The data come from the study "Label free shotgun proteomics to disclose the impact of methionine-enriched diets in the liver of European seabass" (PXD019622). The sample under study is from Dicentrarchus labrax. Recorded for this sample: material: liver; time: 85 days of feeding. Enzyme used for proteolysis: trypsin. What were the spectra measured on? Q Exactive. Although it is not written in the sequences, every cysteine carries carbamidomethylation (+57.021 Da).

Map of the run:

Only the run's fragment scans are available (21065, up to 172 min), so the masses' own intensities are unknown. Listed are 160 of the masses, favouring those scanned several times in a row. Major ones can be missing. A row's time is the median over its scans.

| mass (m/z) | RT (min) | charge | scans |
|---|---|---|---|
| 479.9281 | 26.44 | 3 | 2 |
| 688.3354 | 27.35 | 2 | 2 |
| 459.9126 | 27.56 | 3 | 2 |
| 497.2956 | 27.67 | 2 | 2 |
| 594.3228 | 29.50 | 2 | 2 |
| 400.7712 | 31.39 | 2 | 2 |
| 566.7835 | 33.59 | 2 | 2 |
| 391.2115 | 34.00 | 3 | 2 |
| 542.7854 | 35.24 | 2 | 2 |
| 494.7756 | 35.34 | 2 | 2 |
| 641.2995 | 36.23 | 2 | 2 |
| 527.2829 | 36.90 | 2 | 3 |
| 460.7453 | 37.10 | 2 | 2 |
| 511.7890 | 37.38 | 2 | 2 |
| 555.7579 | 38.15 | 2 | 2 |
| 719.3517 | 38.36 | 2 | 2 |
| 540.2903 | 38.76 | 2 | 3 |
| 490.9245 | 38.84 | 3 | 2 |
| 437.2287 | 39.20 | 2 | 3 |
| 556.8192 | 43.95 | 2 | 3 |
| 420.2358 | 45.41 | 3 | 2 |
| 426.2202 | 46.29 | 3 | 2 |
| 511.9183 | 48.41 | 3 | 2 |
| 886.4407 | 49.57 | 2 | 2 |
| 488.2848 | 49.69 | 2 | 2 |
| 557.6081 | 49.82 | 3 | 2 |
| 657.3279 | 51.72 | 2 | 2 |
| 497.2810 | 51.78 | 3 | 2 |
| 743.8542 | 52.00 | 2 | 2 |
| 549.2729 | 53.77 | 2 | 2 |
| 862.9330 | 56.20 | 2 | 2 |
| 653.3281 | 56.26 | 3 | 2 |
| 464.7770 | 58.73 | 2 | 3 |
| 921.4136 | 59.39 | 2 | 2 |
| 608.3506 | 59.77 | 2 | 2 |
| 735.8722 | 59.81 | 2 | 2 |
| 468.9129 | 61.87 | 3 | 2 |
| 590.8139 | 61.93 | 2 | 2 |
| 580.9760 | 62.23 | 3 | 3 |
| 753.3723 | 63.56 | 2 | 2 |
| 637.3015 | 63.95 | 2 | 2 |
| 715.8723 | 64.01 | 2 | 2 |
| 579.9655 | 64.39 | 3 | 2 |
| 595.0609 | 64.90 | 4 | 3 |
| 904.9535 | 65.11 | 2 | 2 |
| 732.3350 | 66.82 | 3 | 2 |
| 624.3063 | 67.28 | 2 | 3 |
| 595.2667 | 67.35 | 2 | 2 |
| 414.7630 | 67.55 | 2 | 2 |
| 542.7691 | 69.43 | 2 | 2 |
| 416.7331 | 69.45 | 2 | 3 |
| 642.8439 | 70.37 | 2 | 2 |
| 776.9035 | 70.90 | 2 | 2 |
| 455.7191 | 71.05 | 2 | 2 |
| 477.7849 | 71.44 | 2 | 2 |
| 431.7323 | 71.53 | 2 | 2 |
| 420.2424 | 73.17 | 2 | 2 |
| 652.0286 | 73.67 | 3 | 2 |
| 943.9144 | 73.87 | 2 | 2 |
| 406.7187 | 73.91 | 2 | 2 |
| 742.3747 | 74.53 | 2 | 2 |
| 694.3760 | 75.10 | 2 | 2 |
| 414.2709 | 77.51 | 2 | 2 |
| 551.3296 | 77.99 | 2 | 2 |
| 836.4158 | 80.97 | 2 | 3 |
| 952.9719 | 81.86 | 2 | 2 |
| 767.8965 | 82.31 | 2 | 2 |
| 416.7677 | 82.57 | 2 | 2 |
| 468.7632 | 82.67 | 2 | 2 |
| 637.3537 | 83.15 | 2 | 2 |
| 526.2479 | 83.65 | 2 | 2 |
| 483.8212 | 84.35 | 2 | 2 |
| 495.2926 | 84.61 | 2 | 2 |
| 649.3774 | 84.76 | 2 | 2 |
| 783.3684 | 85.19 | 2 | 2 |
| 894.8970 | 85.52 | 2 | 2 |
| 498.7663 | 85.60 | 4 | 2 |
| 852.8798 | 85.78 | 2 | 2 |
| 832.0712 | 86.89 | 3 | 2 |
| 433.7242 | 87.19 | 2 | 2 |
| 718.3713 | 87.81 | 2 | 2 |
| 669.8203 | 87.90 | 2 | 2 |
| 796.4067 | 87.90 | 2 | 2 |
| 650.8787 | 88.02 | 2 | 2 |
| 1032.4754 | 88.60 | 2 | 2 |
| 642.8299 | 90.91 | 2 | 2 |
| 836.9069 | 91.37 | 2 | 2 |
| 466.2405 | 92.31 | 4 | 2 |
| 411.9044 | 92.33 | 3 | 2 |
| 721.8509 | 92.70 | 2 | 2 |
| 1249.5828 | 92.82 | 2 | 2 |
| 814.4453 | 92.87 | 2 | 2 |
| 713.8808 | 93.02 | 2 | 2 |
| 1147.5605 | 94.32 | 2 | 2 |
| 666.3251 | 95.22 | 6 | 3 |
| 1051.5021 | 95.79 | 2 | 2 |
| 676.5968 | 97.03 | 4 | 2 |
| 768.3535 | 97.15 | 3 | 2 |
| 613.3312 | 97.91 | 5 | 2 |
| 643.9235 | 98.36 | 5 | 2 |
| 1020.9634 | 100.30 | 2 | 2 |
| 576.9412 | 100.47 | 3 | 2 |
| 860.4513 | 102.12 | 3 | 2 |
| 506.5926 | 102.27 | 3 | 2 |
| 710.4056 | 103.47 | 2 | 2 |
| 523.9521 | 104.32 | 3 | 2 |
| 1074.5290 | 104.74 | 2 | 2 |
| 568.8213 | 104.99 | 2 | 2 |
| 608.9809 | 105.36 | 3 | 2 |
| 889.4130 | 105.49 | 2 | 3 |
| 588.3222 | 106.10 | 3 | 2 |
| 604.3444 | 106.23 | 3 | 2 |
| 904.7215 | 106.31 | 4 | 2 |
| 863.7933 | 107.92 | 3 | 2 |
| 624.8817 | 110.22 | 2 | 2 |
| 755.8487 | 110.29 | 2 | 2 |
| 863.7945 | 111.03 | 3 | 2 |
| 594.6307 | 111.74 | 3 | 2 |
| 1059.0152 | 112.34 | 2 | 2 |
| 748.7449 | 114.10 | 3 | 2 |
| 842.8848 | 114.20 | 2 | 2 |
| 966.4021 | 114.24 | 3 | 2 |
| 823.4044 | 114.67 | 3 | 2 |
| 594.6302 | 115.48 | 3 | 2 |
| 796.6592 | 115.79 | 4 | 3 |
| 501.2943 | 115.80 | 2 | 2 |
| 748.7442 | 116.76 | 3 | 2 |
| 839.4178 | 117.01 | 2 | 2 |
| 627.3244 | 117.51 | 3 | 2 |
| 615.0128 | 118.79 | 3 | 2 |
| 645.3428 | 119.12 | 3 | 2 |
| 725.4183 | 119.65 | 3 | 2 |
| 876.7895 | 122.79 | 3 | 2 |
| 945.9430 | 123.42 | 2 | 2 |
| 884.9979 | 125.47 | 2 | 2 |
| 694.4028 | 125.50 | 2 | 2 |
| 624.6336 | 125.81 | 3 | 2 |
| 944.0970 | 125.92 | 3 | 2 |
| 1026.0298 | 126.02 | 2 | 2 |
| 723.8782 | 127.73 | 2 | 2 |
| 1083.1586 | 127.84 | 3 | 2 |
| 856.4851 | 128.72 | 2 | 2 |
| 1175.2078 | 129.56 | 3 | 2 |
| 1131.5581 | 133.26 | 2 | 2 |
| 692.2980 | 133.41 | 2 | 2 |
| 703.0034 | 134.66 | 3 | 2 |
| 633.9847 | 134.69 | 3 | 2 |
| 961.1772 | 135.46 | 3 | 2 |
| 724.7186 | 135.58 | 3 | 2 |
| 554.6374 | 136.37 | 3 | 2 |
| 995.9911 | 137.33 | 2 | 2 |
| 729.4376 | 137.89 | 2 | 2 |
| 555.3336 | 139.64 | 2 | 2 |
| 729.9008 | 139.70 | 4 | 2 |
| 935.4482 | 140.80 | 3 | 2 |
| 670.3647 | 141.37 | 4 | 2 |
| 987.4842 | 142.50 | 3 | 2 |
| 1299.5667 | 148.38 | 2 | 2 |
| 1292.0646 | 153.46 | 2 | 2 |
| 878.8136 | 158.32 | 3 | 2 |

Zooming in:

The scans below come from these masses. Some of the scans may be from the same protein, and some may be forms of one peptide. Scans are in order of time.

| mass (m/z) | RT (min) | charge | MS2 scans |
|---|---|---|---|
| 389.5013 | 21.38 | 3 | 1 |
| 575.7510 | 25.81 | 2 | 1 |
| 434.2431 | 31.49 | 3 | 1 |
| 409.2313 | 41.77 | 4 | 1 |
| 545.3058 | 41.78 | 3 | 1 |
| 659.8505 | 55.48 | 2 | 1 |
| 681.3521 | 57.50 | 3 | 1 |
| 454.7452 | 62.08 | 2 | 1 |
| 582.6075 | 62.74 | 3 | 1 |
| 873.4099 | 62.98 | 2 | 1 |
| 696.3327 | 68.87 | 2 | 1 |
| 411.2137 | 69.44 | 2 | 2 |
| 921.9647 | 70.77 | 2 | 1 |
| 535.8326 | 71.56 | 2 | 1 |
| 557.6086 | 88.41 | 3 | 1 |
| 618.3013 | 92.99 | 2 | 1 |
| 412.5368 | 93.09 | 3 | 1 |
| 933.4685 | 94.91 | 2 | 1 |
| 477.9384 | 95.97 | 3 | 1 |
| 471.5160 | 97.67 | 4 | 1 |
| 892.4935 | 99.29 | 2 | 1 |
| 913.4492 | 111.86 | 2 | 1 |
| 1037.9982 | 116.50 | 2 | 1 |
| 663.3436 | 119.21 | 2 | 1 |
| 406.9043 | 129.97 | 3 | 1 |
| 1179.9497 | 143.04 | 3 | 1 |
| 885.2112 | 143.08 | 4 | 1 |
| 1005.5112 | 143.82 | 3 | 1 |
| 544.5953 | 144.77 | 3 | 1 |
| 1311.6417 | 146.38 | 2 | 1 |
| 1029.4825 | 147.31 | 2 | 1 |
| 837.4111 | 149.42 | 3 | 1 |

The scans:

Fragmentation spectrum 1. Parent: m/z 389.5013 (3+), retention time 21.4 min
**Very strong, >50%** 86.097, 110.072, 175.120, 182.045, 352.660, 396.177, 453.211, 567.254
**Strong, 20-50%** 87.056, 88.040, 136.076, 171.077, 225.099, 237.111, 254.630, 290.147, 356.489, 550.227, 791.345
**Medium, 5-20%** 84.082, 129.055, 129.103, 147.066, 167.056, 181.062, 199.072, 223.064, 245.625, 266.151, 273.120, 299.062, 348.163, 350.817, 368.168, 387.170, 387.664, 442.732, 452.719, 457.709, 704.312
Peak assignments:
- 175.12: y1
- 290.15: y2
- 453.21: y3
- 567.25: y4
- 704.31: y5
- 352.66: y5^2+
- 791.35: y6
- 396.18: y6^2+
- 452.72: y7^2+
- 273.12: y2-NH3
- 550.23: y4-NH3
- 387.17: y6-H2O^2+
- 387.66: y6-NH3^2+
- 199.07: b2-CH4SO
- 88.04: a1
- 348.16: a3
- 368.17: precursor-CH4SO^3+
- 225.10: internal SH
- 86.10: L/I immonium
- 87.06: N immonium
- 110.07: H immonium
- 136.08: Y immonium
Peptide call: DM(ox)ISHNYDR, 99%
From: Vitellogenin domain-containing protein (mttp, A0A8C4GF82)

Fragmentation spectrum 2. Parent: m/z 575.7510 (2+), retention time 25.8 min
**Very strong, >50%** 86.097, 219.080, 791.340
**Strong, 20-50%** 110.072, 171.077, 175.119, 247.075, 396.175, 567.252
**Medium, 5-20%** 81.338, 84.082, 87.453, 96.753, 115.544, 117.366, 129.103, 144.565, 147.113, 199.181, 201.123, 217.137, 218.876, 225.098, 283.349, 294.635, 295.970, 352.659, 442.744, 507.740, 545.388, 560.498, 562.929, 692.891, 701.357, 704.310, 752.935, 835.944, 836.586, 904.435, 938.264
Compared with scan 1, this peptide measures about 15.99 Da lighter. Shared peaks include that scan's y1, y4, y5, y5^2+, y6 and y6^2+.
Peak assignments:
- 175.12: y1
- 567.25: y4
- 704.31: y5
- 352.66: y5^2+
- 791.34: y6
- 396.18: y6^2+
- 904.44: y7
- 247.08: b2
- 219.08: a2
- 201.12: internal IS
- 225.10: internal SH
- 86.10: L/I immonium
- 110.07: H immonium
Peptide call: DMISHNYDR, 99%
From: Vitellogenin domain-containing protein (mttp, A0A8C4GF82)

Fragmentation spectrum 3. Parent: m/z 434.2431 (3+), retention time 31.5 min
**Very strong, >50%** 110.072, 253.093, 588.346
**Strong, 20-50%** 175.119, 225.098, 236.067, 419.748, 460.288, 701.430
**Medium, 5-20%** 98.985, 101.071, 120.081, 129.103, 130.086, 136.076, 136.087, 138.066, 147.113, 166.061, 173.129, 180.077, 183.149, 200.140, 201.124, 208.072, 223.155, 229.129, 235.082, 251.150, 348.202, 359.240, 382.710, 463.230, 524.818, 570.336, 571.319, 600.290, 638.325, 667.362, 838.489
Peak assignments:
- 175.12: y1
- 359.24: y3
- 460.29: y4
- 588.35: y5
- 701.43: y6
- 838.49: y7
- 419.75: y7^2+
- 524.82: y9^2+
- 253.09: b2
- 463.23: b4
- 600.29: b5
- 229.13: y2-NH3
- 570.34: y5-H2O
- 571.32: y5-NH3
- 235.08: b2-H2O
- 225.10: a2
- 223.16: internal LH-CO
- 251.15: internal LH
- 348.20: internal HPL
- 101.07: Q immonium
- 110.07: H immonium
Peptide call: DHPLHIQTLAR, 99%
From: Acyl-CoA dehydrogenase family member 11 (A0A8C4HCT3)

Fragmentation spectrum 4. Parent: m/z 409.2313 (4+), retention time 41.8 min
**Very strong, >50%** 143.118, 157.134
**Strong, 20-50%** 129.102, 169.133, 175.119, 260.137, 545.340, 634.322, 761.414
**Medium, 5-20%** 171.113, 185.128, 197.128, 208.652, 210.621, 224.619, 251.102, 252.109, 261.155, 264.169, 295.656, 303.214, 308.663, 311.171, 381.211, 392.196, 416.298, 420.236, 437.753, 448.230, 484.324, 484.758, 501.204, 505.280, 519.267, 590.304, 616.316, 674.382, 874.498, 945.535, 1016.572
Peak assignments:
- 175.12: y1
- 303.21: y2
- 416.30: y3
- 208.65: y3^2+
- 545.34: y4
- 674.38: y5
- 761.41: y6
- 381.21: y6^2+
- 874.50: y7
- 437.75: y7^2+
- 945.54: y8
- 1016.57: y9
- 171.11: b2
- 264.17: y4-H2O^2+
- 143.12: a2
- 169.13: internal PV-CO
- 197.13: internal PV
- 252.11: internal NH
- 311.17: internal PVN
- 448.23: internal PVNH
- 519.27: internal PVNHA
- 590.30: internal PVNHAA
Peptide call: GLPVNHAALSEELKR, 99%
From: Diphosphomevalonate decarboxylase (mvda, A0A8P4KAE7)
Probably co-isolated: AIEIMGGK (2+, m/z 409.73): b2 185.13, y3 261.16, y4 392.20, y5 505.28, y6 634.32

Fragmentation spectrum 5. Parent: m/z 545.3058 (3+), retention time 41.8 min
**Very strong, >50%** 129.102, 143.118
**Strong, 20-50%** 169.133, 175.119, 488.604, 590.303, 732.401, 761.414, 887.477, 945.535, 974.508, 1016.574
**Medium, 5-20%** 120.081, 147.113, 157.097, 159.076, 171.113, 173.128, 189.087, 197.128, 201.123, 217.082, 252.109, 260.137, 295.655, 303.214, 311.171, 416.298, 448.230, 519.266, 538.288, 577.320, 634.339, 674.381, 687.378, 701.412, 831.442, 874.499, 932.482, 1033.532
Same neutral mass as scan 4, in a different charge state and at about the same time. The peaks in common include that scan's y1, y2, y3, y5, y6, y7, y8 and y9.
Peak assignments:
- 175.12: y1
- 303.21: y2
- 416.30: y3
- 674.38: y5
- 761.41: y6
- 874.50: y7
- 945.54: y8
- 1016.57: y9
- 577.32: y10^2+
- 634.34: y11^2+
- 732.40: y13^2+
- 488.60: y13^3+
- 171.11: b2
- 143.12: a2
- 169.13: internal PV-CO
- 173.13: internal LS-CO
- 189.09: internal SE-CO
- 197.13: internal PV
- 201.12: internal LS
- 217.08: internal SE
- 252.11: internal NH
- 311.17: internal PVN
- 448.23: internal PVNH
- 519.27: internal PVNHA
- 590.30: internal PVNHAA
Peptide call: GLPVNHAALSEELKR, 99%
From: Diphosphomevalonate decarboxylase (mvda, A0A8P4KAE7)

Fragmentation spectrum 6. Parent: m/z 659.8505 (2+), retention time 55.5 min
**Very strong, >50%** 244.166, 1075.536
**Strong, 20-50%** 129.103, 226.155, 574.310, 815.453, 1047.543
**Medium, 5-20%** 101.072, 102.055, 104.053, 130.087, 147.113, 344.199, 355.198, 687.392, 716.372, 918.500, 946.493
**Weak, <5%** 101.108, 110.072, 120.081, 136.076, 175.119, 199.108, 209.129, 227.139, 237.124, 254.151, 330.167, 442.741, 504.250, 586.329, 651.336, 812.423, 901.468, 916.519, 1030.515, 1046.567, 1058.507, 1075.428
Peak assignments:
- 147.11: y1
- 244.17: y2
- 504.25: y4
- 574.31: b5
- 687.39: b6
- 344.20: b6^2+
- 815.45: b7
- 946.49: b8
- 1075.54: b9
- 129.10: y1-H2O
- 130.09: y1-NH3
- 226.16: y2-H2O
- 227.14: y2-NH3
- 355.20: y3-H2O
- 1058.51: b9-NH3
- 918.50: a8
- 1047.54: a9
- 651.34: precursor-NH3^2+
- 101.07: Q immonium
- 101.11: K immonium
- 102.06: E immonium
- 104.05: M immonium
- 120.08: F immonium
Peptide call: RGVFNIQMEPK, 99%
From: Eukaryotic translation initiation factor 2 subunit 1 (eif2s1b, A0A8C4IF41)

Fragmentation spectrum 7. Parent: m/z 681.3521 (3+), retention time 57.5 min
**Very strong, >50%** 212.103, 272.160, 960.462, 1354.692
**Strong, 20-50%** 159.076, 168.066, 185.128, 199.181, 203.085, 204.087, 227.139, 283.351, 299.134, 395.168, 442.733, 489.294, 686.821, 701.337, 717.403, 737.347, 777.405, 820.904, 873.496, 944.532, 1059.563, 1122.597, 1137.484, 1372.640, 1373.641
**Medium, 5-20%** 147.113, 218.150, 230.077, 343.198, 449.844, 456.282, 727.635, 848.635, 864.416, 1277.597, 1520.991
Peak assignments:
- 147.11: y1
- 218.15: y2
- 960.46: y9
- 1372.64: y13
- 686.82: y13^2+
- 737.35: y14^2+
- 159.08: b2
- 272.16: b3
- 456.28: b5
- 299.13: internal PNS
- 1373.64: y13 iso1
Peptide call: SALLALTPNSNPSAEDDKAK, 90%
From: Ubiquitin-conjugating enzyme E2 J1 (ube2j1, A0A8P4G4B9)

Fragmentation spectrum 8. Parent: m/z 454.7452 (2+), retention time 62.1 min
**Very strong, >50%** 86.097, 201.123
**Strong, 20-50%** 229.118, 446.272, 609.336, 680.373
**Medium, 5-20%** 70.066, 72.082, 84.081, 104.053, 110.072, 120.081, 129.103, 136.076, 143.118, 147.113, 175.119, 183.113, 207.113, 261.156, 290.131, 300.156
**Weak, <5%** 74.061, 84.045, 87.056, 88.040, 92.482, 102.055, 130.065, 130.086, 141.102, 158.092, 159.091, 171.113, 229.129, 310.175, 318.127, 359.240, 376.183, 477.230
Peak assignments:
- 175.12: y1
- 359.24: y3
- 446.27: y4
- 609.34: y5
- 680.37: y6
- 229.12: b2
- 300.16: b3
- 158.09: y1-NH3
- 229.13: y2-NH3
- 88.04: a1
- 201.12: a2
- 86.10: L/I immonium
- 136.08: Y immonium
Peptide call: DLAYSLAR, 99%
From: Acyl-CoA dehydrogenase family member 11 (A0A8C4HCT3)

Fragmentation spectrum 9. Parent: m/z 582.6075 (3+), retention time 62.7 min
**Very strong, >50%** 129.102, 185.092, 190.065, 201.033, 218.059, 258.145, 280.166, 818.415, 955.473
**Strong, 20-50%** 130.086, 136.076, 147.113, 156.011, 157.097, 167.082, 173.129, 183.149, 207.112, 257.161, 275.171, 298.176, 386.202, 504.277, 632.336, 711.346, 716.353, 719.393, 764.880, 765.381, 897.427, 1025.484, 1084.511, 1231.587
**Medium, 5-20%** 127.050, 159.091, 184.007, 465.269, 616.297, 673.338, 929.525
Peak assignments:
- 147.11: y1
- 275.17: y2
- 504.28: y4
- 632.34: y5
- 818.42: y6
- 955.47: y7
- 1084.51: y8
- 1231.59: y9
- 616.30: y9^2+
- 716.35: y11^2+
- 764.88: y12^2+
- 218.06: b2
- 129.10: y1-H2O
- 130.09: y1-NH3
- 257.16: y2-H2O
- 258.15: y2-NH3
- 386.20: y3-NH3
- 190.07: a2
- 157.10: internal PS-CO
- 167.08: internal PS-H2O
- 185.09: internal PS
- 280.17: internal PSL-H2O
- 298.18: internal PSL
- 711.35: internal PSLFEH
- 159.09: W immonium
- 765.38: y12^2+ iso1
Peptide call: GCPSLFEHWQTQQK, 99%
From: Vitellogenin domain-containing protein (mttp, A0A8C4GF82)

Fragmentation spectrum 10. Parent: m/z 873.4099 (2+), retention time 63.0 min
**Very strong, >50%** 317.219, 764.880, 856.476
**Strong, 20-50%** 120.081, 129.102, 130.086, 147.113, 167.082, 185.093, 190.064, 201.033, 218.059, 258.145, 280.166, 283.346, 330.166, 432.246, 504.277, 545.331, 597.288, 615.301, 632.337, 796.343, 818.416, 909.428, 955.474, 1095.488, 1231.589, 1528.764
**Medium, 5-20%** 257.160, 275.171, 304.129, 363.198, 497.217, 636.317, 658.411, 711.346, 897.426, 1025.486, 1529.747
Same neutral mass as scan 9, at another charge and at about the same time. Shared peaks include that scan's y1, y2, y4, y5, y6, y7, y9 and y12^2+.
Peak assignments:
- 147.11: y1
- 275.17: y2
- 504.28: y4
- 632.34: y5
- 818.42: y6
- 955.47: y7
- 1231.59: y9
- 1528.76: y12
- 764.88: y12^2+
- 218.06: b2
- 129.10: y1-H2O
- 130.09: y1-NH3
- 257.16: y2-H2O
- 258.15: y2-NH3
- 497.22: b5-H2O
- 190.06: a2
- 167.08: internal PS-H2O
- 185.09: internal PS
- 711.35: internal PSLFEH
- 120.08: F immonium
Peptide call: GCPSLFEHWQTQQK, 99%
From: Vitellogenin domain-containing protein (mttp, A0A8C4GF82)

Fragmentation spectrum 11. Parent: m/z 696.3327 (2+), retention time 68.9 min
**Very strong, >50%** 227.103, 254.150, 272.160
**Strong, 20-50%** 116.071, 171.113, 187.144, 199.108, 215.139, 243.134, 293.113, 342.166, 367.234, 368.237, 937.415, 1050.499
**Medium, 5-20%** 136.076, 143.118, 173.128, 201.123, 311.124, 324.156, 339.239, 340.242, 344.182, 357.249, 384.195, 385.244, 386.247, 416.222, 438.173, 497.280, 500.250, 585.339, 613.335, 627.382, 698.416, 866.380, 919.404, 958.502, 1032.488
Peak assignments:
- 116.07: y1
- 342.17: y3
- 438.17: b4
- 866.38: b8
- 937.42: b9
- 1050.50: b10
- 227.10: y2-H2O
- 324.16: y3-H2O
- 919.40: b9-H2O
- 1032.49: b10-H2O
- 500.25: internal PPAYA
- 613.34: internal PPAYAL
- 136.08: Y immonium
Peptide call: EGNHPPAYALPEP, 90%
From: Arginase (arg1, A0A8C4DTM0)

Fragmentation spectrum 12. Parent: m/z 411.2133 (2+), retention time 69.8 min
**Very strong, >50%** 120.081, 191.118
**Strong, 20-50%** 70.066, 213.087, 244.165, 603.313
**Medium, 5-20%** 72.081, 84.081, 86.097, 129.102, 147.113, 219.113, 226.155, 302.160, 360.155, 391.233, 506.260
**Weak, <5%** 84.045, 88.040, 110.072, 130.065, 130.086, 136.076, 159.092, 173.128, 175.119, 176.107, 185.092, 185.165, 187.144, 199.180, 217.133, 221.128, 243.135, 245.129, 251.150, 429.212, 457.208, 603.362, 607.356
Peak assignments:
- 147.11: y1
- 244.17: y2
- 391.23: y3
- 506.26: y4
- 603.31: y5
- 302.16: y5^2+
- 219.11: b2
- 129.10: y1-H2O
- 130.09: y1-NH3
- 226.16: y2-H2O
- 191.12: a2
- 185.09: internal PD-CO
- 213.09: internal PD
- 217.13: internal FP-CO
- 245.13: internal FP
- 360.16: internal FPD
- 457.21: internal PDFP
- 70.07: P immonium
- 84.08: K-NH3 immonium
- 88.04: D immonium
- 120.08: F immonium
Peptide call: AFPDFPK, 99%
From: Adenine phosphoribosyltransferase (aprt, A0A8P4GEQ2)

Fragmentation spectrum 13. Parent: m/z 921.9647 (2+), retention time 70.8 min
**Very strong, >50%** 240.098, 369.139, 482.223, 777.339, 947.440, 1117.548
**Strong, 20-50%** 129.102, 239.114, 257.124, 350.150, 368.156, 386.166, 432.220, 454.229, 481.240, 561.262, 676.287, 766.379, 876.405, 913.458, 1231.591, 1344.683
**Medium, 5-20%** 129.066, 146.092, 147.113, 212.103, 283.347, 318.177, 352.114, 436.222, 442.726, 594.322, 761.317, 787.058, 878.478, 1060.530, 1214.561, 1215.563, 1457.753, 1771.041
Peak assignments:
- 147.11: y1
- 318.18: y3
- 432.22: y4
- 561.26: y5
- 676.29: y6
- 777.34: y7
- 876.41: y8
- 947.44: y9
- 1060.53: y10
- 1117.55: y11
- 1231.59: y12
- 1344.68: y13
- 1457.75: y14
- 257.12: b2
- 386.17: b3
- 129.10: y1-H2O
- 1214.56: y12-NH3
- 239.11: b2-H2O
- 240.10: b2-NH3
- 368.16: b3-H2O
- 369.14: b3-NH3
- 481.24: b4-H2O
- 482.22: b4-NH3
- 594.32: b5-H2O
- 766.38: b7-NH3
- 878.48: b8-H2O
- 913.46: precursor-NH3^2+
- 1215.56: y12-NH3 iso1
Peptide call: QQEILNGIAVTDENGNK, 99%
From: Sidoreflexin (sfxn2, A0A8C4INY6)

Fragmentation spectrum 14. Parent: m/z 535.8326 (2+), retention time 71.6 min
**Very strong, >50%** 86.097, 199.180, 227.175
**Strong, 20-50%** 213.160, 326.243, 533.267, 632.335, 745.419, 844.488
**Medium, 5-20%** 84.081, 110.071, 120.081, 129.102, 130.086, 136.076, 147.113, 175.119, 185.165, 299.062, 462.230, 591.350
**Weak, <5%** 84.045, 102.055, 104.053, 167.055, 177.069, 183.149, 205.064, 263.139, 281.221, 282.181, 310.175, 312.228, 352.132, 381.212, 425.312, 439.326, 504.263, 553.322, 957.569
Peak assignments:
- 175.12: y1
- 462.23: y4
- 533.27: y5
- 632.34: y6
- 745.42: y7
- 844.49: y8
- 957.57: y9
- 227.18: b2
- 326.24: b3
- 439.33: b4
- 199.18: a2
- 185.17: internal LV-CO
- 213.16: internal LV
- 312.23: internal VLV
- 425.31: internal LVLV
- 84.05: E-H2O immonium
- 86.10: L/I immonium
- 102.06: E immonium
Peptide call: ILVLVASAER, 99%
From: Diphosphomevalonate decarboxylase (mvda, A0A8P4KAE7)

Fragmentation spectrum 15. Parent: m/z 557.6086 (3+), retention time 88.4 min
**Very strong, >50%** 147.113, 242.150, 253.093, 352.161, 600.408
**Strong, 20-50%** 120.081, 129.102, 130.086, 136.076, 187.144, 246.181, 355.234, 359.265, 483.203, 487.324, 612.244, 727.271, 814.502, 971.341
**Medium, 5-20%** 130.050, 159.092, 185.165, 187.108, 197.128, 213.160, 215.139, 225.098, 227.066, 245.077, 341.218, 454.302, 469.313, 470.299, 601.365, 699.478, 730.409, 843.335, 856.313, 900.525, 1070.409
Peak assignments: -
Peptide call: no confident match

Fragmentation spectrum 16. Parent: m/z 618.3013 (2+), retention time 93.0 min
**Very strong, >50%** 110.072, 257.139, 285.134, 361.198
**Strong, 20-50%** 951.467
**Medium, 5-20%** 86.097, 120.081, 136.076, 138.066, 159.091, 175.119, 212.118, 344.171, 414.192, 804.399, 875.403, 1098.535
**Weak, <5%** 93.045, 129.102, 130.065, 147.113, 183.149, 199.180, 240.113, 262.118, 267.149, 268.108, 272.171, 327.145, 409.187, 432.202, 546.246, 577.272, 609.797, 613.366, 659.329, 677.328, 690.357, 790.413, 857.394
Peak assignments:
- 175.12: y1
- 361.20: y2
- 577.27: y4
- 690.36: y5
- 804.40: y6
- 951.47: y7
- 1098.54: y8
- 285.13: b2
- 432.20: b3
- 546.25: b4
- 659.33: b5
- 875.40: b7
- 344.17: y2-NH3
- 414.19: b3-H2O
- 857.39: b7-H2O
- 257.14: a2
- 262.12: internal FN
- 409.19: internal FFN
- 86.10: L/I immonium
- 110.07: H immonium
- 120.08: F immonium
- 159.09: W immonium
Peptide call: HFFNITDWR, 99%
From: Sidoreflexin (sfxn2, A0A8C4INY6)

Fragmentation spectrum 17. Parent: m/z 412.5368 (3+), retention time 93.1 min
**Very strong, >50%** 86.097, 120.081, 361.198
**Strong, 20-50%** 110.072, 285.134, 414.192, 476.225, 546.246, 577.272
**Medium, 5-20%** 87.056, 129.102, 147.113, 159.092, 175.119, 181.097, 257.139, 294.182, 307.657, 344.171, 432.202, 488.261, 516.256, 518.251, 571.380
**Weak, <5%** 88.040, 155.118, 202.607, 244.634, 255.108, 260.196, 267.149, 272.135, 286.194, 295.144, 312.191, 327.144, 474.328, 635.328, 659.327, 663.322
Same neutral mass as scan 16, in a different charge state and at about the same time. Shared peaks include scan 16's b2, b3, b4, b5, y1, y2 and y4.
Peak assignments:
- 175.12: y1
- 361.20: y2
- 476.23: y3
- 577.27: y4
- 285.13: b2
- 432.20: b3
- 546.25: b4
- 659.33: b5
- 344.17: y2-NH3
- 414.19: b3-H2O
- 257.14: a2
- 518.25: a4
- 267.15: internal FF-CO
- 295.14: internal FF
- 86.10: L/I immonium
- 87.06: N immonium
- 88.04: D immonium
- 110.07: H immonium
- 120.08: F immonium
- 159.09: W immonium
Peptide call: HFFNITDWR, 99%
From: Sidoreflexin (sfxn2, A0A8C4INY6)
Probably co-isolated: DRPFFPTLIK (3+, m/z 411.90): y1 147.11, y2 260.20, b2 272.14, y4 474.33, b4 516.26, y5 571.38, b5 663.32

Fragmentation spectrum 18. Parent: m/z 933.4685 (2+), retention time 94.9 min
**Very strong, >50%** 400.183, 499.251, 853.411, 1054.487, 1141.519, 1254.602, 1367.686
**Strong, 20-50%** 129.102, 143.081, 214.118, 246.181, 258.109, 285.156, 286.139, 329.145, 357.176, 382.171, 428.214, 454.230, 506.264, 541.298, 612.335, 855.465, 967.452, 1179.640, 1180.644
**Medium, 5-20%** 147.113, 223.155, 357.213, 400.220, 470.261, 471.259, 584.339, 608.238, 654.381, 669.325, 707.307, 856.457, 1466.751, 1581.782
Peak assignments:
- 147.11: y1
- 246.18: y2
- 506.26: y4
- 669.33: y5
- 853.41: y7
- 967.45: y8
- 1054.49: y9
- 1141.52: y10
- 1254.60: y11
- 1367.69: y12
- 1466.75: y13
- 1581.78: y14
- 143.08: b2
- 214.12: b3
- 285.16: b4
- 400.18: b5
- 499.25: b6
- 612.34: b7
- 129.10: y1-H2O
- 357.21: y3-H2O
- 382.17: b5-H2O
- 471.26: a6
- 584.34: a7
- 258.11: internal AAD
- 286.14: internal ADV
- 329.15: internal AAAD
- 357.18: internal AADV
- 608.24: internal PSYME
- 707.31: internal PSYMEV
Peptide call: AAAADVILSSNPSYMEVK, 99%
From: Vitellogenin domain-containing protein (mttp, A0A8C4GF82)

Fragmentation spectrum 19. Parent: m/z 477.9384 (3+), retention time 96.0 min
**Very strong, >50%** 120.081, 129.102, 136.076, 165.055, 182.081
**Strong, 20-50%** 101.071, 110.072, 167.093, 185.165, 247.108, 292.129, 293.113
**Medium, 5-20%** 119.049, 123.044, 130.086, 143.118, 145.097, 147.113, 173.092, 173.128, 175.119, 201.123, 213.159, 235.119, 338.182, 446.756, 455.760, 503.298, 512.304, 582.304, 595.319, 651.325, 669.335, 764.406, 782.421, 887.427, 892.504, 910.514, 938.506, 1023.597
Peak assignments:
- 182.08: y1
- 910.51: b8
- 455.76: b8^2+
- 1023.60: b9
- 512.30: b9^2+
- 292.13: y2-H2O
- 293.11: y2-NH3
- 938.51: y8-H2O
- 892.50: b8-H2O
- 446.76: b8-H2O^2+
- 503.30: b9-H2O^2+
- 173.13: internal SL-CO
- 185.17: internal LV-CO
- 201.12: internal SL
- 213.16: internal LV
- 235.12: internal PH
- 338.18: internal HSL
- 582.30: internal PHSLF
- 669.34: internal PHSLFS
- 101.07: Q immonium
- 110.07: H immonium
- 120.08: F immonium
- 136.08: Y immonium
Peptide call: LKPHSLFSLVQY, 90%
From: Adenine phosphoribosyltransferase (aprt, A0A8P4GEQ2)

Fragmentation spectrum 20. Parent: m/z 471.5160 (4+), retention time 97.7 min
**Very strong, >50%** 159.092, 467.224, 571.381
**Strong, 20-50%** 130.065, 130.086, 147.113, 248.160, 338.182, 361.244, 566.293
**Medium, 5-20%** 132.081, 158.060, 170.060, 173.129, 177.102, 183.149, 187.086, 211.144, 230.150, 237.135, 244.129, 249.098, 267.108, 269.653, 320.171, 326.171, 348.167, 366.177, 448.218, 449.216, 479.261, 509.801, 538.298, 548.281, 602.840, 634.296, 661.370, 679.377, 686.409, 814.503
Peak assignments:
- 147.11: y1
- 248.16: y2
- 361.24: y3
- 571.38: y5
- 686.41: y6
- 814.50: y7
- 509.80: y9^2+
- 602.84: y10^2+
- 338.18: b3
- 467.22: b4
- 566.29: b5
- 679.38: b6
- 130.09: y1-NH3
- 230.15: y2-H2O
- 320.17: b3-H2O
- 449.22: b4-H2O
- 548.28: b5-H2O
- 661.37: b6-H2O
- 173.13: a2
- 538.30: a5
- 183.15: internal PL-CO
- 211.14: internal PL
- 237.14: internal VH
- 244.13: internal KD
- 249.10: internal HE-H2O
- 267.11: internal HE
- 326.17: internal DPL
- 348.17: internal VHE-H2O
- 366.18: internal VHE
- 448.22: internal GFKD
- 479.26: internal HEVL
- 159.09: W immonium
Peptide call: TVHEVLWGFKDPLLTK, 99%
From: Lysosome membrane protein 2 (scarb2a, A0A8C4DEG6)

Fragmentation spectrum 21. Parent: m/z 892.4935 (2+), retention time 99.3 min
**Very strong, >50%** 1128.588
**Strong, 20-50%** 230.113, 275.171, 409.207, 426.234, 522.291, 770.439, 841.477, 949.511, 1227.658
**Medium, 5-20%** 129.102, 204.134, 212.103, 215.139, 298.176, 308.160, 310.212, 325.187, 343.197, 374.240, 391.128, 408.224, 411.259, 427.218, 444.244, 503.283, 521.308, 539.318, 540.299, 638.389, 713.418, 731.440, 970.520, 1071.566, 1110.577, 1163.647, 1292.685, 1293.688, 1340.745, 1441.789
Peak assignments:
- 204.13: y2
- 275.17: y3
- 374.24: y4
- 503.28: y5
- 770.44: y8
- 841.48: y9
- 970.52: y10
- 1128.59: y12
- 1227.66: y13
- 1340.75: y14
- 1441.79: y15
- 230.11: b2
- 343.20: b3
- 444.24: b4
- 713.42: b7
- 1071.57: b11
- 129.10: y1-H2O
- 1110.58: y12-H2O
- 212.10: b2-H2O
- 325.19: b3-H2O
- 426.23: b4-H2O
- 427.22: b4-NH3
- 539.32: b5-H2O
- 540.30: b5-NH3
- 638.39: b6-H2O
- 215.14: internal TL
Peptide call: QTLTLVGTEAGPLEVAGK, 99%
From: Vitellogenin domain-containing protein (mttp, A0A8C4GF82)

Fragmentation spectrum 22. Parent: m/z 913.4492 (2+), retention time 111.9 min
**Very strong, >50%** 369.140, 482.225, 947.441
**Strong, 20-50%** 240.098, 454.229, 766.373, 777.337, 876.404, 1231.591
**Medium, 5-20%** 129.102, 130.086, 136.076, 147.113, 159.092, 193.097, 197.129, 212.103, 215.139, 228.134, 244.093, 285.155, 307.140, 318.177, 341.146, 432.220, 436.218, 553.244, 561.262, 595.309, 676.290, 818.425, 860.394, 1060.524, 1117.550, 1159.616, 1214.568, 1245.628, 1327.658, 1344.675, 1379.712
Relative to scan 13, this peptide measures about 17.03 Da lighter. The peaks in common include that scan's y6, y7, y8, y9, y10, y11, y12 and y13. Shifted by that mass: that scan's b2 to 240.10, b3 to 369.14.
Peak assignments:
- 147.11: y1
- 318.18: y3
- 432.22: y4
- 561.26: y5
- 676.29: y6
- 777.34: y7
- 876.40: y8
- 947.44: y9
- 1060.52: y10
- 1117.55: y11
- 1231.59: y12
- 1344.68: y13
- 240.10: b2
- 369.14: b3
- 482.23: b4
- 595.31: b5
- 766.37: b7
- 129.10: y1-H2O
- 130.09: y1-NH3
- 1214.57: y12-NH3
- 1327.66: y13-NH3
- 212.10: a2
- 341.15: a3
- 454.23: a4
- 228.13: internal LN
- 244.09: internal EN
- 285.16: internal LNG
Peptide call: (pyro)-QQEILNGIAVTDENGNK, 99%
From: Sidoreflexin (sfxn2, A0A8C4INY6)

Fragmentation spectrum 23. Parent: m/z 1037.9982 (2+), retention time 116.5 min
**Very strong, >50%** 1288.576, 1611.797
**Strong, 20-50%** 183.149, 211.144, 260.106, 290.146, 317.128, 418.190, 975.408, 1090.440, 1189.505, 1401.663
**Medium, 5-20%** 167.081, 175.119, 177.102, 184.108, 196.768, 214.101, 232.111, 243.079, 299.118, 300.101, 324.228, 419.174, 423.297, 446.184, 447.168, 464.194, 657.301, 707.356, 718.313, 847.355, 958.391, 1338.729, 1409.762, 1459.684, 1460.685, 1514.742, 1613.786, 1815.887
Peak assignments:
- 175.12: y1
- 290.15: y2
- 718.31: y6
- 847.36: y7
- 975.41: y8
- 1090.44: y9
- 1189.51: y10
- 1288.58: y11
- 1401.66: y12
- 1514.74: y13
- 1611.80: y14
- 1815.89: y16
- 260.11: b2
- 317.13: b3
- 464.19: b4
- 1613.79: b14
- 958.39: y8-NH3
- 243.08: b2-NH3
- 299.12: b3-H2O
- 300.10: b3-NH3
- 446.18: b4-H2O
- 447.17: b4-NH3
- 657.30: b6-NH3
- 232.11: a2
- 183.15: internal PI-CO
- 211.14: internal PI
- 324.23: internal PII
- 423.30: internal PIIV
Peptide call: QMGFPIIVVDQEQQGDDR, 99%
From: Aminopeptidase (npepps, A0A8C4HLJ7)

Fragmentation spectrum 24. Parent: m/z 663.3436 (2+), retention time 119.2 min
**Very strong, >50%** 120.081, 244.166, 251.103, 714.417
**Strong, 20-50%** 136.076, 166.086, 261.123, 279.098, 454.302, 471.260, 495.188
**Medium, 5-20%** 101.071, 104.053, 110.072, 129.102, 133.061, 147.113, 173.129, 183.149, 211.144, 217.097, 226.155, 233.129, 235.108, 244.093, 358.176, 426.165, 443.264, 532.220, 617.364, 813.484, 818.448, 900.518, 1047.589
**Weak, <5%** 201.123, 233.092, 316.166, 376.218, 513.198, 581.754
Peak assignments:
- 147.11: y1
- 244.17: y2
- 454.30: y4
- 617.36: y5
- 714.42: y6
- 813.48: y7
- 900.52: y8
- 1047.59: y9
- 279.10: b2
- 426.17: b3
- 513.20: b4
- 129.10: y1-H2O
- 226.16: y2-H2O
- 495.19: b4-H2O
- 251.10: a2
- 183.15: internal PL-CO
- 211.14: internal PL
- 217.10: internal FS-H2O
- 233.13: internal PY-CO
- 235.11: internal FS
- 261.12: internal PY
- 358.18: internal PYP
- 471.26: internal PYPL
- 120.08: F immonium
- 136.08: Y immonium
Peptide call: DYFSVPYPLPK, 99%
From: Aminopeptidase (npepps, A0A8C4HLJ7)

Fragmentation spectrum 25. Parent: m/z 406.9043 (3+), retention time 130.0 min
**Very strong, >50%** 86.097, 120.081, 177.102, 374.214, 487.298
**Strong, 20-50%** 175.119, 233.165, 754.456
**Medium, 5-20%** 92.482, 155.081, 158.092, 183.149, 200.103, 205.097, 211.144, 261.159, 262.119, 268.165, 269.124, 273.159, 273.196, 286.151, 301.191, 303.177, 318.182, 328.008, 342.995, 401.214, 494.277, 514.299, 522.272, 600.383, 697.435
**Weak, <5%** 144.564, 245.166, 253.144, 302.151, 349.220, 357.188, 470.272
Peak assignments:
- 175.12: y1
- 303.18: y2
- 374.21: y3
- 487.30: y4
- 600.38: y5
- 697.44: y6
- 349.22: y6^2+
- 754.46: y7
- 205.10: b2
- 318.18: b3
- 522.27: b5
- 158.09: y1-NH3
- 286.15: y2-NH3
- 357.19: y3-NH3
- 470.27: y4-NH3
- 177.10: a2
- 494.28: a5
- 155.08: internal GP
- 183.15: internal PL-CO
- 200.10: internal AQ
- 211.14: internal PL
- 233.17: internal FL-CO
- 261.16: internal FL
- 268.17: internal GPL
- 302.15: internal FGP
- 86.10: L/I immonium
- 120.08: F immonium
Peptide call: GFLFGPLLAQR, 99%
From: Adenine phosphoribosyltransferase (aprt, A0A8P4GEQ2)

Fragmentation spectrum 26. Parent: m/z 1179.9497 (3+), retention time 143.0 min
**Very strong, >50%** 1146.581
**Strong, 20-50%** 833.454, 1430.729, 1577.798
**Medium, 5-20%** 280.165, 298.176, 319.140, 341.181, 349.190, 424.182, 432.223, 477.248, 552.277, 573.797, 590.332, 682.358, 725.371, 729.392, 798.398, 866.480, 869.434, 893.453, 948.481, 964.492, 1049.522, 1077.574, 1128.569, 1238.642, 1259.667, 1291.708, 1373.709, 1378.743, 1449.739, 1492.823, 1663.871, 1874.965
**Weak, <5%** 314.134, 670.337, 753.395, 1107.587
Peak assignments:
- 349.19: y3
- 477.25: y4
- 590.33: y5
- 833.45: y8
- 948.48: y9
- 1049.52: y10
- 1146.58: y11
- 573.80: y11^2+
- 1259.67: y12
- 1373.71: y13
- 1430.73: y14
- 1577.80: y15
- 1874.97: y18
- 1107.59: b10
- 1291.71: b12
- 1378.74: b13
- 1663.87: b16
- 1128.57: y11-H2O
- 280.17: internal PTV-H2O
- 298.18: internal PTV
- 314.13: internal DPT
- 319.14: internal FGN
- 341.18: internal PDK
- 424.18: internal PNPD
- 432.22: internal FGNL
- 552.28: internal PNPDK
- 682.36: internal PDKPMI
Peptide call: LTPNPDKPMIALSIGDPTVFGNLPTDGSVLQAMK, 90%
From: Tyrosine aminotransferase (tat, A0A8P4G758)

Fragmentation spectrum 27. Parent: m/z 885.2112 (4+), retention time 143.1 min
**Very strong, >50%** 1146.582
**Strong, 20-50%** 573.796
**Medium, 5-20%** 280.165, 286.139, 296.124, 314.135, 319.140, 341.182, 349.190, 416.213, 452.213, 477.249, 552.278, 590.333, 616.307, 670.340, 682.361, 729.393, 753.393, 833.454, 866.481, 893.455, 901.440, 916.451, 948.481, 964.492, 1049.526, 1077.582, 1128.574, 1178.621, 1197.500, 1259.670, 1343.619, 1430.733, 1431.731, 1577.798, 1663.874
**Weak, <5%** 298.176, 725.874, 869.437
The same neutral mass as scan 26, in a different charge state and at about the same time. The peaks in common include scan 26's y8, y9, y10, y11, y11^2+, y12, y14 and y15.
Peak assignments:
- 349.19: y3
- 477.25: y4
- 590.33: y5
- 833.45: y8
- 948.48: y9
- 1049.53: y10
- 1146.58: y11
- 573.80: y11^2+
- 1259.67: y12
- 1430.73: y14
- 1577.80: y15
- 1178.62: b11
- 1663.87: b16
- 1128.57: y11-H2O
- 280.17: internal PTV-H2O
- 286.14: internal IGD
- 296.12: internal DPT-H2O
- 298.18: internal PTV
- 314.14: internal DPT
- 319.14: internal FGN
- 341.18: internal PDK
- 552.28: internal PNPDK
- 616.31: internal PTVFGN
- 682.36: internal PDKPMI
- 1431.73: y14 iso1
Peptide call: LTPNPDKPMIALSIGDPTVFGNLPTDGSVLQAMK, 90%
From: Tyrosine aminotransferase (tat, A0A8P4G758)

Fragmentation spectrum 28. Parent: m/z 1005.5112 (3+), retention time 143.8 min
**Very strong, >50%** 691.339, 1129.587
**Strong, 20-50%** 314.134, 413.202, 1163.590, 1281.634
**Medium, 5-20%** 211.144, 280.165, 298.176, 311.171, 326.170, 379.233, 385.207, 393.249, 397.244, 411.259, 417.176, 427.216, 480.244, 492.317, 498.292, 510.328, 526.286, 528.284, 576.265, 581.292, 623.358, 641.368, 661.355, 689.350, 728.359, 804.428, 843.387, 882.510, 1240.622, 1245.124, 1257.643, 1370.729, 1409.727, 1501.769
Peak assignments:
- 480.24: y4
- 581.29: y5
- 728.36: y6
- 843.39: y7
- 1281.63: y11
- 1409.73: y12
- 1163.59: y20^2+
- 1245.12: y21^2+
- 211.14: b2
- 427.22: b4
- 526.29: b5
- 689.35: b6
- 498.29: a5
- 661.36: a6
- 311.17: internal PVN
- 314.13: internal PTD
- 326.17: internal PDL
- 413.20: internal PTDV
- 576.27: internal PTDVY
Peptide call: LPTDVYPVNYGLCLKPDLIDFTFEGK, 90%
From: Aminopeptidase (npepps, A0A8C4HLJ7)

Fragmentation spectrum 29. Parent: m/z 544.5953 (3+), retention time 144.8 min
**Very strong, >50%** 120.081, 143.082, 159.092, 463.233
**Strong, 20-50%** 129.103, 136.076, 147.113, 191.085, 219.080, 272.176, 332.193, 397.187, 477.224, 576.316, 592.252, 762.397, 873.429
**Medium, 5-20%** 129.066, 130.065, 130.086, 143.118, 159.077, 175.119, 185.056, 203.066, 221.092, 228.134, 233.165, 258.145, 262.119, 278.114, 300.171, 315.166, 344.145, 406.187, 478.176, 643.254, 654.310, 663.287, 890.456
Peak assignments:
- 147.11: y1
- 332.19: y3
- 463.23: y4
- 576.32: y5
- 762.40: y6
- 890.46: y7
- 219.08: b2
- 643.25: b6
- 129.10: y1-H2O
- 130.09: y1-NH3
- 258.15: y2-NH3
- 315.17: y3-NH3
- 873.43: y7-NH3
- 478.18: b5-H2O
- 191.09: a2
- 221.09: internal YG
- 228.13: internal VQ
- 262.12: internal GGF
- 272.18: internal WI-CO
- 278.11: internal YGG
- 300.17: internal WI
- 120.08: F immonium
- 136.08: Y immonium
- 159.09: W immonium
Peptide call: SMYGGFVQWIMGQK, 99%
From: Diphosphomevalonate decarboxylase (mvda, A0A8P4KAE7)

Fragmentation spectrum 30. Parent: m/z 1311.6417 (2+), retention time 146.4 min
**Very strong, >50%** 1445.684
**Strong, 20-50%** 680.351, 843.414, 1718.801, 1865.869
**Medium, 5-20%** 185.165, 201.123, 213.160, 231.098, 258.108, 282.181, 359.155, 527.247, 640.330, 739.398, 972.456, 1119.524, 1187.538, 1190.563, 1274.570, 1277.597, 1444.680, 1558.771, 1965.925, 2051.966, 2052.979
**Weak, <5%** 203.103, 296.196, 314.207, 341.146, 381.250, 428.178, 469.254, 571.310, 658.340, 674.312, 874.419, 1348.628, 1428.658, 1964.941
Peak assignments:
- 469.25: y3
- 680.35: y5
- 843.41: y6
- 972.46: y7
- 1119.52: y8
- 1190.56: y9
- 1277.60: y10
- 1348.63: y11
- 1445.68: y12
- 1558.77: y13
- 1718.80: y14
- 1865.87: y15
- 1964.94: y16
- 2051.97: y17
- 213.16: b2
- 314.21: b3
- 571.31: b5
- 658.34: b6
- 1428.66: y12-NH3
- 296.20: b3-H2O
- 640.33: b6-H2O
- 739.40: b7-H2O
- 185.17: a2
- 201.12: internal VT
- 203.10: internal TE-CO
- 231.10: internal TE
- 258.11: internal EQ
- 282.18: internal LPA
- 341.15: internal TEQ-H2O
- 359.16: internal TEQ
- 2052.98: y17 iso1
Peptide call: LVTEQSVFCLPASAFEYPNFFR, 99%
From: Tyrosine aminotransferase (tat, A0A8P4G758)

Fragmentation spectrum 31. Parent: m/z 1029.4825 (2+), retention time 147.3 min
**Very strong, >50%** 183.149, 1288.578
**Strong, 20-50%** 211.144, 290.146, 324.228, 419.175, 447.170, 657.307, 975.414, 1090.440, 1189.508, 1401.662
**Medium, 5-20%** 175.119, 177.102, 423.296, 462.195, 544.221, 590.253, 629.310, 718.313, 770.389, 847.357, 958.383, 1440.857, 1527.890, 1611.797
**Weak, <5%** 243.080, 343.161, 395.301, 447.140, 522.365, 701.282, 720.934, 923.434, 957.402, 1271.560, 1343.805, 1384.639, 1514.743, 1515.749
Against scan 23, this peptide measures about 17.03 Da lighter. Shared peaks include scan 23's y7, y8, y9, y10, y11, y12, y13 and y14. Moved by the same mass: that scan's b2 to 243.08, b4 to 447.17.
Peak assignments:
- 175.12: y1
- 290.15: y2
- 462.20: y4
- 590.25: y5
- 718.31: y6
- 847.36: y7
- 975.41: y8
- 1090.44: y9
- 1189.51: y10
- 1288.58: y11
- 1401.66: y12
- 1514.74: y13
- 1611.80: y14
- 243.08: b2
- 447.17: b4
- 544.22: b5
- 657.31: b6
- 770.39: b7
- 701.28: y6-NH3
- 957.40: y8-H2O
- 958.38: y8-NH3
- 1271.56: y11-NH3
- 1384.64: y12-NH3
- 419.18: a4
- 629.31: a6
- 183.15: internal PI-CO
- 211.14: internal PI
- 324.23: internal PII
- 343.16: internal VDQ
- 423.30: internal PIIV
- 522.37: internal PIIVV
- 1515.75: y13 iso1
Peptide call: (pyro)-QMGFPIIVVDQEQQGDDR, 99%
From: Aminopeptidase (npepps, A0A8C4HLJ7)

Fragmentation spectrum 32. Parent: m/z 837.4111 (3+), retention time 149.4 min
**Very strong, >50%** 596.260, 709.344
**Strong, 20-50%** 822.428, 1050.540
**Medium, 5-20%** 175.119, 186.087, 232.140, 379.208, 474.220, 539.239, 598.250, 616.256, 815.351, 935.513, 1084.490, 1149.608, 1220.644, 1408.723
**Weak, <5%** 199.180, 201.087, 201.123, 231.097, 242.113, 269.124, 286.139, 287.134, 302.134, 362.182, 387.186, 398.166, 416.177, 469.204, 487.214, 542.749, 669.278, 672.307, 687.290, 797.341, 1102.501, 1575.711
Peak assignments:
- 175.12: y1
- 232.14: y2
- 379.21: y3
- 539.24: y4
- 596.26: y5
- 709.34: y6
- 822.43: y7
- 935.51: y8
- 1050.54: y9
- 1149.61: y10
- 1220.64: y11
- 1408.72: y13
- 186.09: b2
- 287.13: b3
- 416.18: b4
- 487.21: b5
- 616.26: b6
- 687.29: b7
- 815.35: b8
- 1102.50: b11
- 1575.71: b16
- 362.18: y3-NH3
- 269.12: b3-H2O
- 398.17: b4-H2O
- 469.20: b5-H2O
- 598.25: b6-H2O
- 669.28: b7-H2O
- 797.34: b8-H2O
- 1084.49: b11-H2O
- 201.09: internal EA
- 201.12: internal TV
- 231.10: internal TE
- 286.14: internal AVD
- 302.13: internal TEA
- 387.19: internal TAVD
Peptide call: GQTEAEAQSTVSTAVDLLLGCFGR, 99%
From: Arginase (arg1, A0A8C4DTM0)

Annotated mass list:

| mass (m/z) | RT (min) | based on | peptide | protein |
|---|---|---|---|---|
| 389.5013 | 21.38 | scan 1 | DM(ox)ISHNYDR | mttp |
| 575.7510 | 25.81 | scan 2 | DMISHNYDR | mttp |
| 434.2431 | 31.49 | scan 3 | DHPLHIQTLAR | Acyl-CoA dehydrogenase family member 11 (A0A8C4HCT3) |
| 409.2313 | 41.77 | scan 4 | GLPVNHAALSEELKR | mvda |
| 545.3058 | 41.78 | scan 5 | GLPVNHAALSEELKR | mvda |
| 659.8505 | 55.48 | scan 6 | RGVFNIQMEPK | eif2s1b |
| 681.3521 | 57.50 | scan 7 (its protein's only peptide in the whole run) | SALLALTPNSNPSAEDDKAK | ube2j1 (rests on one peptide) |
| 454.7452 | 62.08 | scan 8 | DLAYSLAR | Acyl-CoA dehydrogenase family member 11 (A0A8C4HCT3) |
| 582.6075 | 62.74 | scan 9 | GCPSLFEHWQTQQK | mttp |
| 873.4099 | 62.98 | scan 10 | GCPSLFEHWQTQQK | mttp |
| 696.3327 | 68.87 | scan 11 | EGNHPPAYALPEP | arg1 |
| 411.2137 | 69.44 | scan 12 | AFPDFPK | aprt |
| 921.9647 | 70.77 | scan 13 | QQEILNGIAVTDENGNK | sfxn2 |
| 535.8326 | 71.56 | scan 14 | ILVLVASAER | mvda |
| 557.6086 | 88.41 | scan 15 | unknown | - |
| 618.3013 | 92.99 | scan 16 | HFFNITDWR | sfxn2 |
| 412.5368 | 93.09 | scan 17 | HFFNITDWR | sfxn2 |
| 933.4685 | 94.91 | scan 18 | AAAADVILSSNPSYMEVK | mttp |
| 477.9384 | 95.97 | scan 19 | LKPHSLFSLVQY | aprt |
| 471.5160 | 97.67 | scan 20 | TVHEVLWGFKDPLLTK | scarb2a |
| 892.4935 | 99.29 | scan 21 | QTLTLVGTEAGPLEVAGK | mttp |
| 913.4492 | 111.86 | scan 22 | (pyro)-QQEILNGIAVTDENGNK | sfxn2 |
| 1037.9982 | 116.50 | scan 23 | QMGFPIIVVDQEQQGDDR | npepps |
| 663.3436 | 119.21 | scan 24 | DYFSVPYPLPK | npepps |
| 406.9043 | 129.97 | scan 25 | GFLFGPLLAQR | aprt |
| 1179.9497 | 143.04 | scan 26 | LTPNPDKPMIALSIGDPTVFGNLPTDGSVLQAMK | tat |
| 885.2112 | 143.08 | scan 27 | LTPNPDKPMIALSIGDPTVFGNLPTDGSVLQAMK | tat |
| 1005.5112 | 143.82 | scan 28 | LPTDVYPVNYGLCLKPDLIDFTFEGK | npepps |
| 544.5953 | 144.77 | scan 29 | SMYGGFVQWIMGQK | mvda |
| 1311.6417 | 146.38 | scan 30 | LVTEQSVFCLPASAFEYPNFFR | tat |
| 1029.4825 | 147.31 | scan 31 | (pyro)-QMGFPIIVVDQEQQGDDR | npepps |
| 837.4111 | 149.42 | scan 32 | GQTEAEAQSTVSTAVDLLLGCFGR | arg1 |

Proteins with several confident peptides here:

- Scans 1, 2, 9, 10, 18 and 21: 4 peptides of Vitellogenin domain-containing protein (mttp, A0A8C4GF82). These scans cover residues 256-273, 302-315, 543-560 and 601-609 of its 888 residues.
- Scans 3 and 8: 2 peptides of Acyl-CoA dehydrogenase family member 11 (A0A8C4HCT3). These scans cover residues 385-395 and 558-565 of its 625 residues.
- Scans 4, 5, 14 and 29: 3 peptides of Diphosphomevalonate decarboxylase (mvda, A0A8P4KAE7). These scans cover residues 168-181, 203-212 and 348-362 of its 406 residues.
- Scans 11 and 32: 2 peptides of Arginase (arg1, A0A8C4DTM0). These scans cover residues 304-327 and 330-342 of its 342 residues.
- Scans 12, 19 and 25: 3 peptides of Adenine phosphoribosyltransferase (aprt, A0A8P4GEQ2). These scans cover residues 18-24, 70-80 and 170-181 of its 181 residues.
- Scans 13, 16, 17 and 22: 2 peptides of Sidoreflexin (sfxn2, A0A8C4INY6). These scans cover residues 24-32 and 195-211 of its 320 residues.
- Scans 23, 24, 28 and 31: 3 peptides of Aminopeptidase (npepps, A0A8C4HLJ7). These scans cover residues 56-81, 296-306 and 502-519 of its 919 residues.
- Scans 26, 27 and 30: 2 peptides of Tyrosine aminotransferase (tat, A0A8P4G758). These scans cover residues 86-119 and 417-438 of its 475 residues.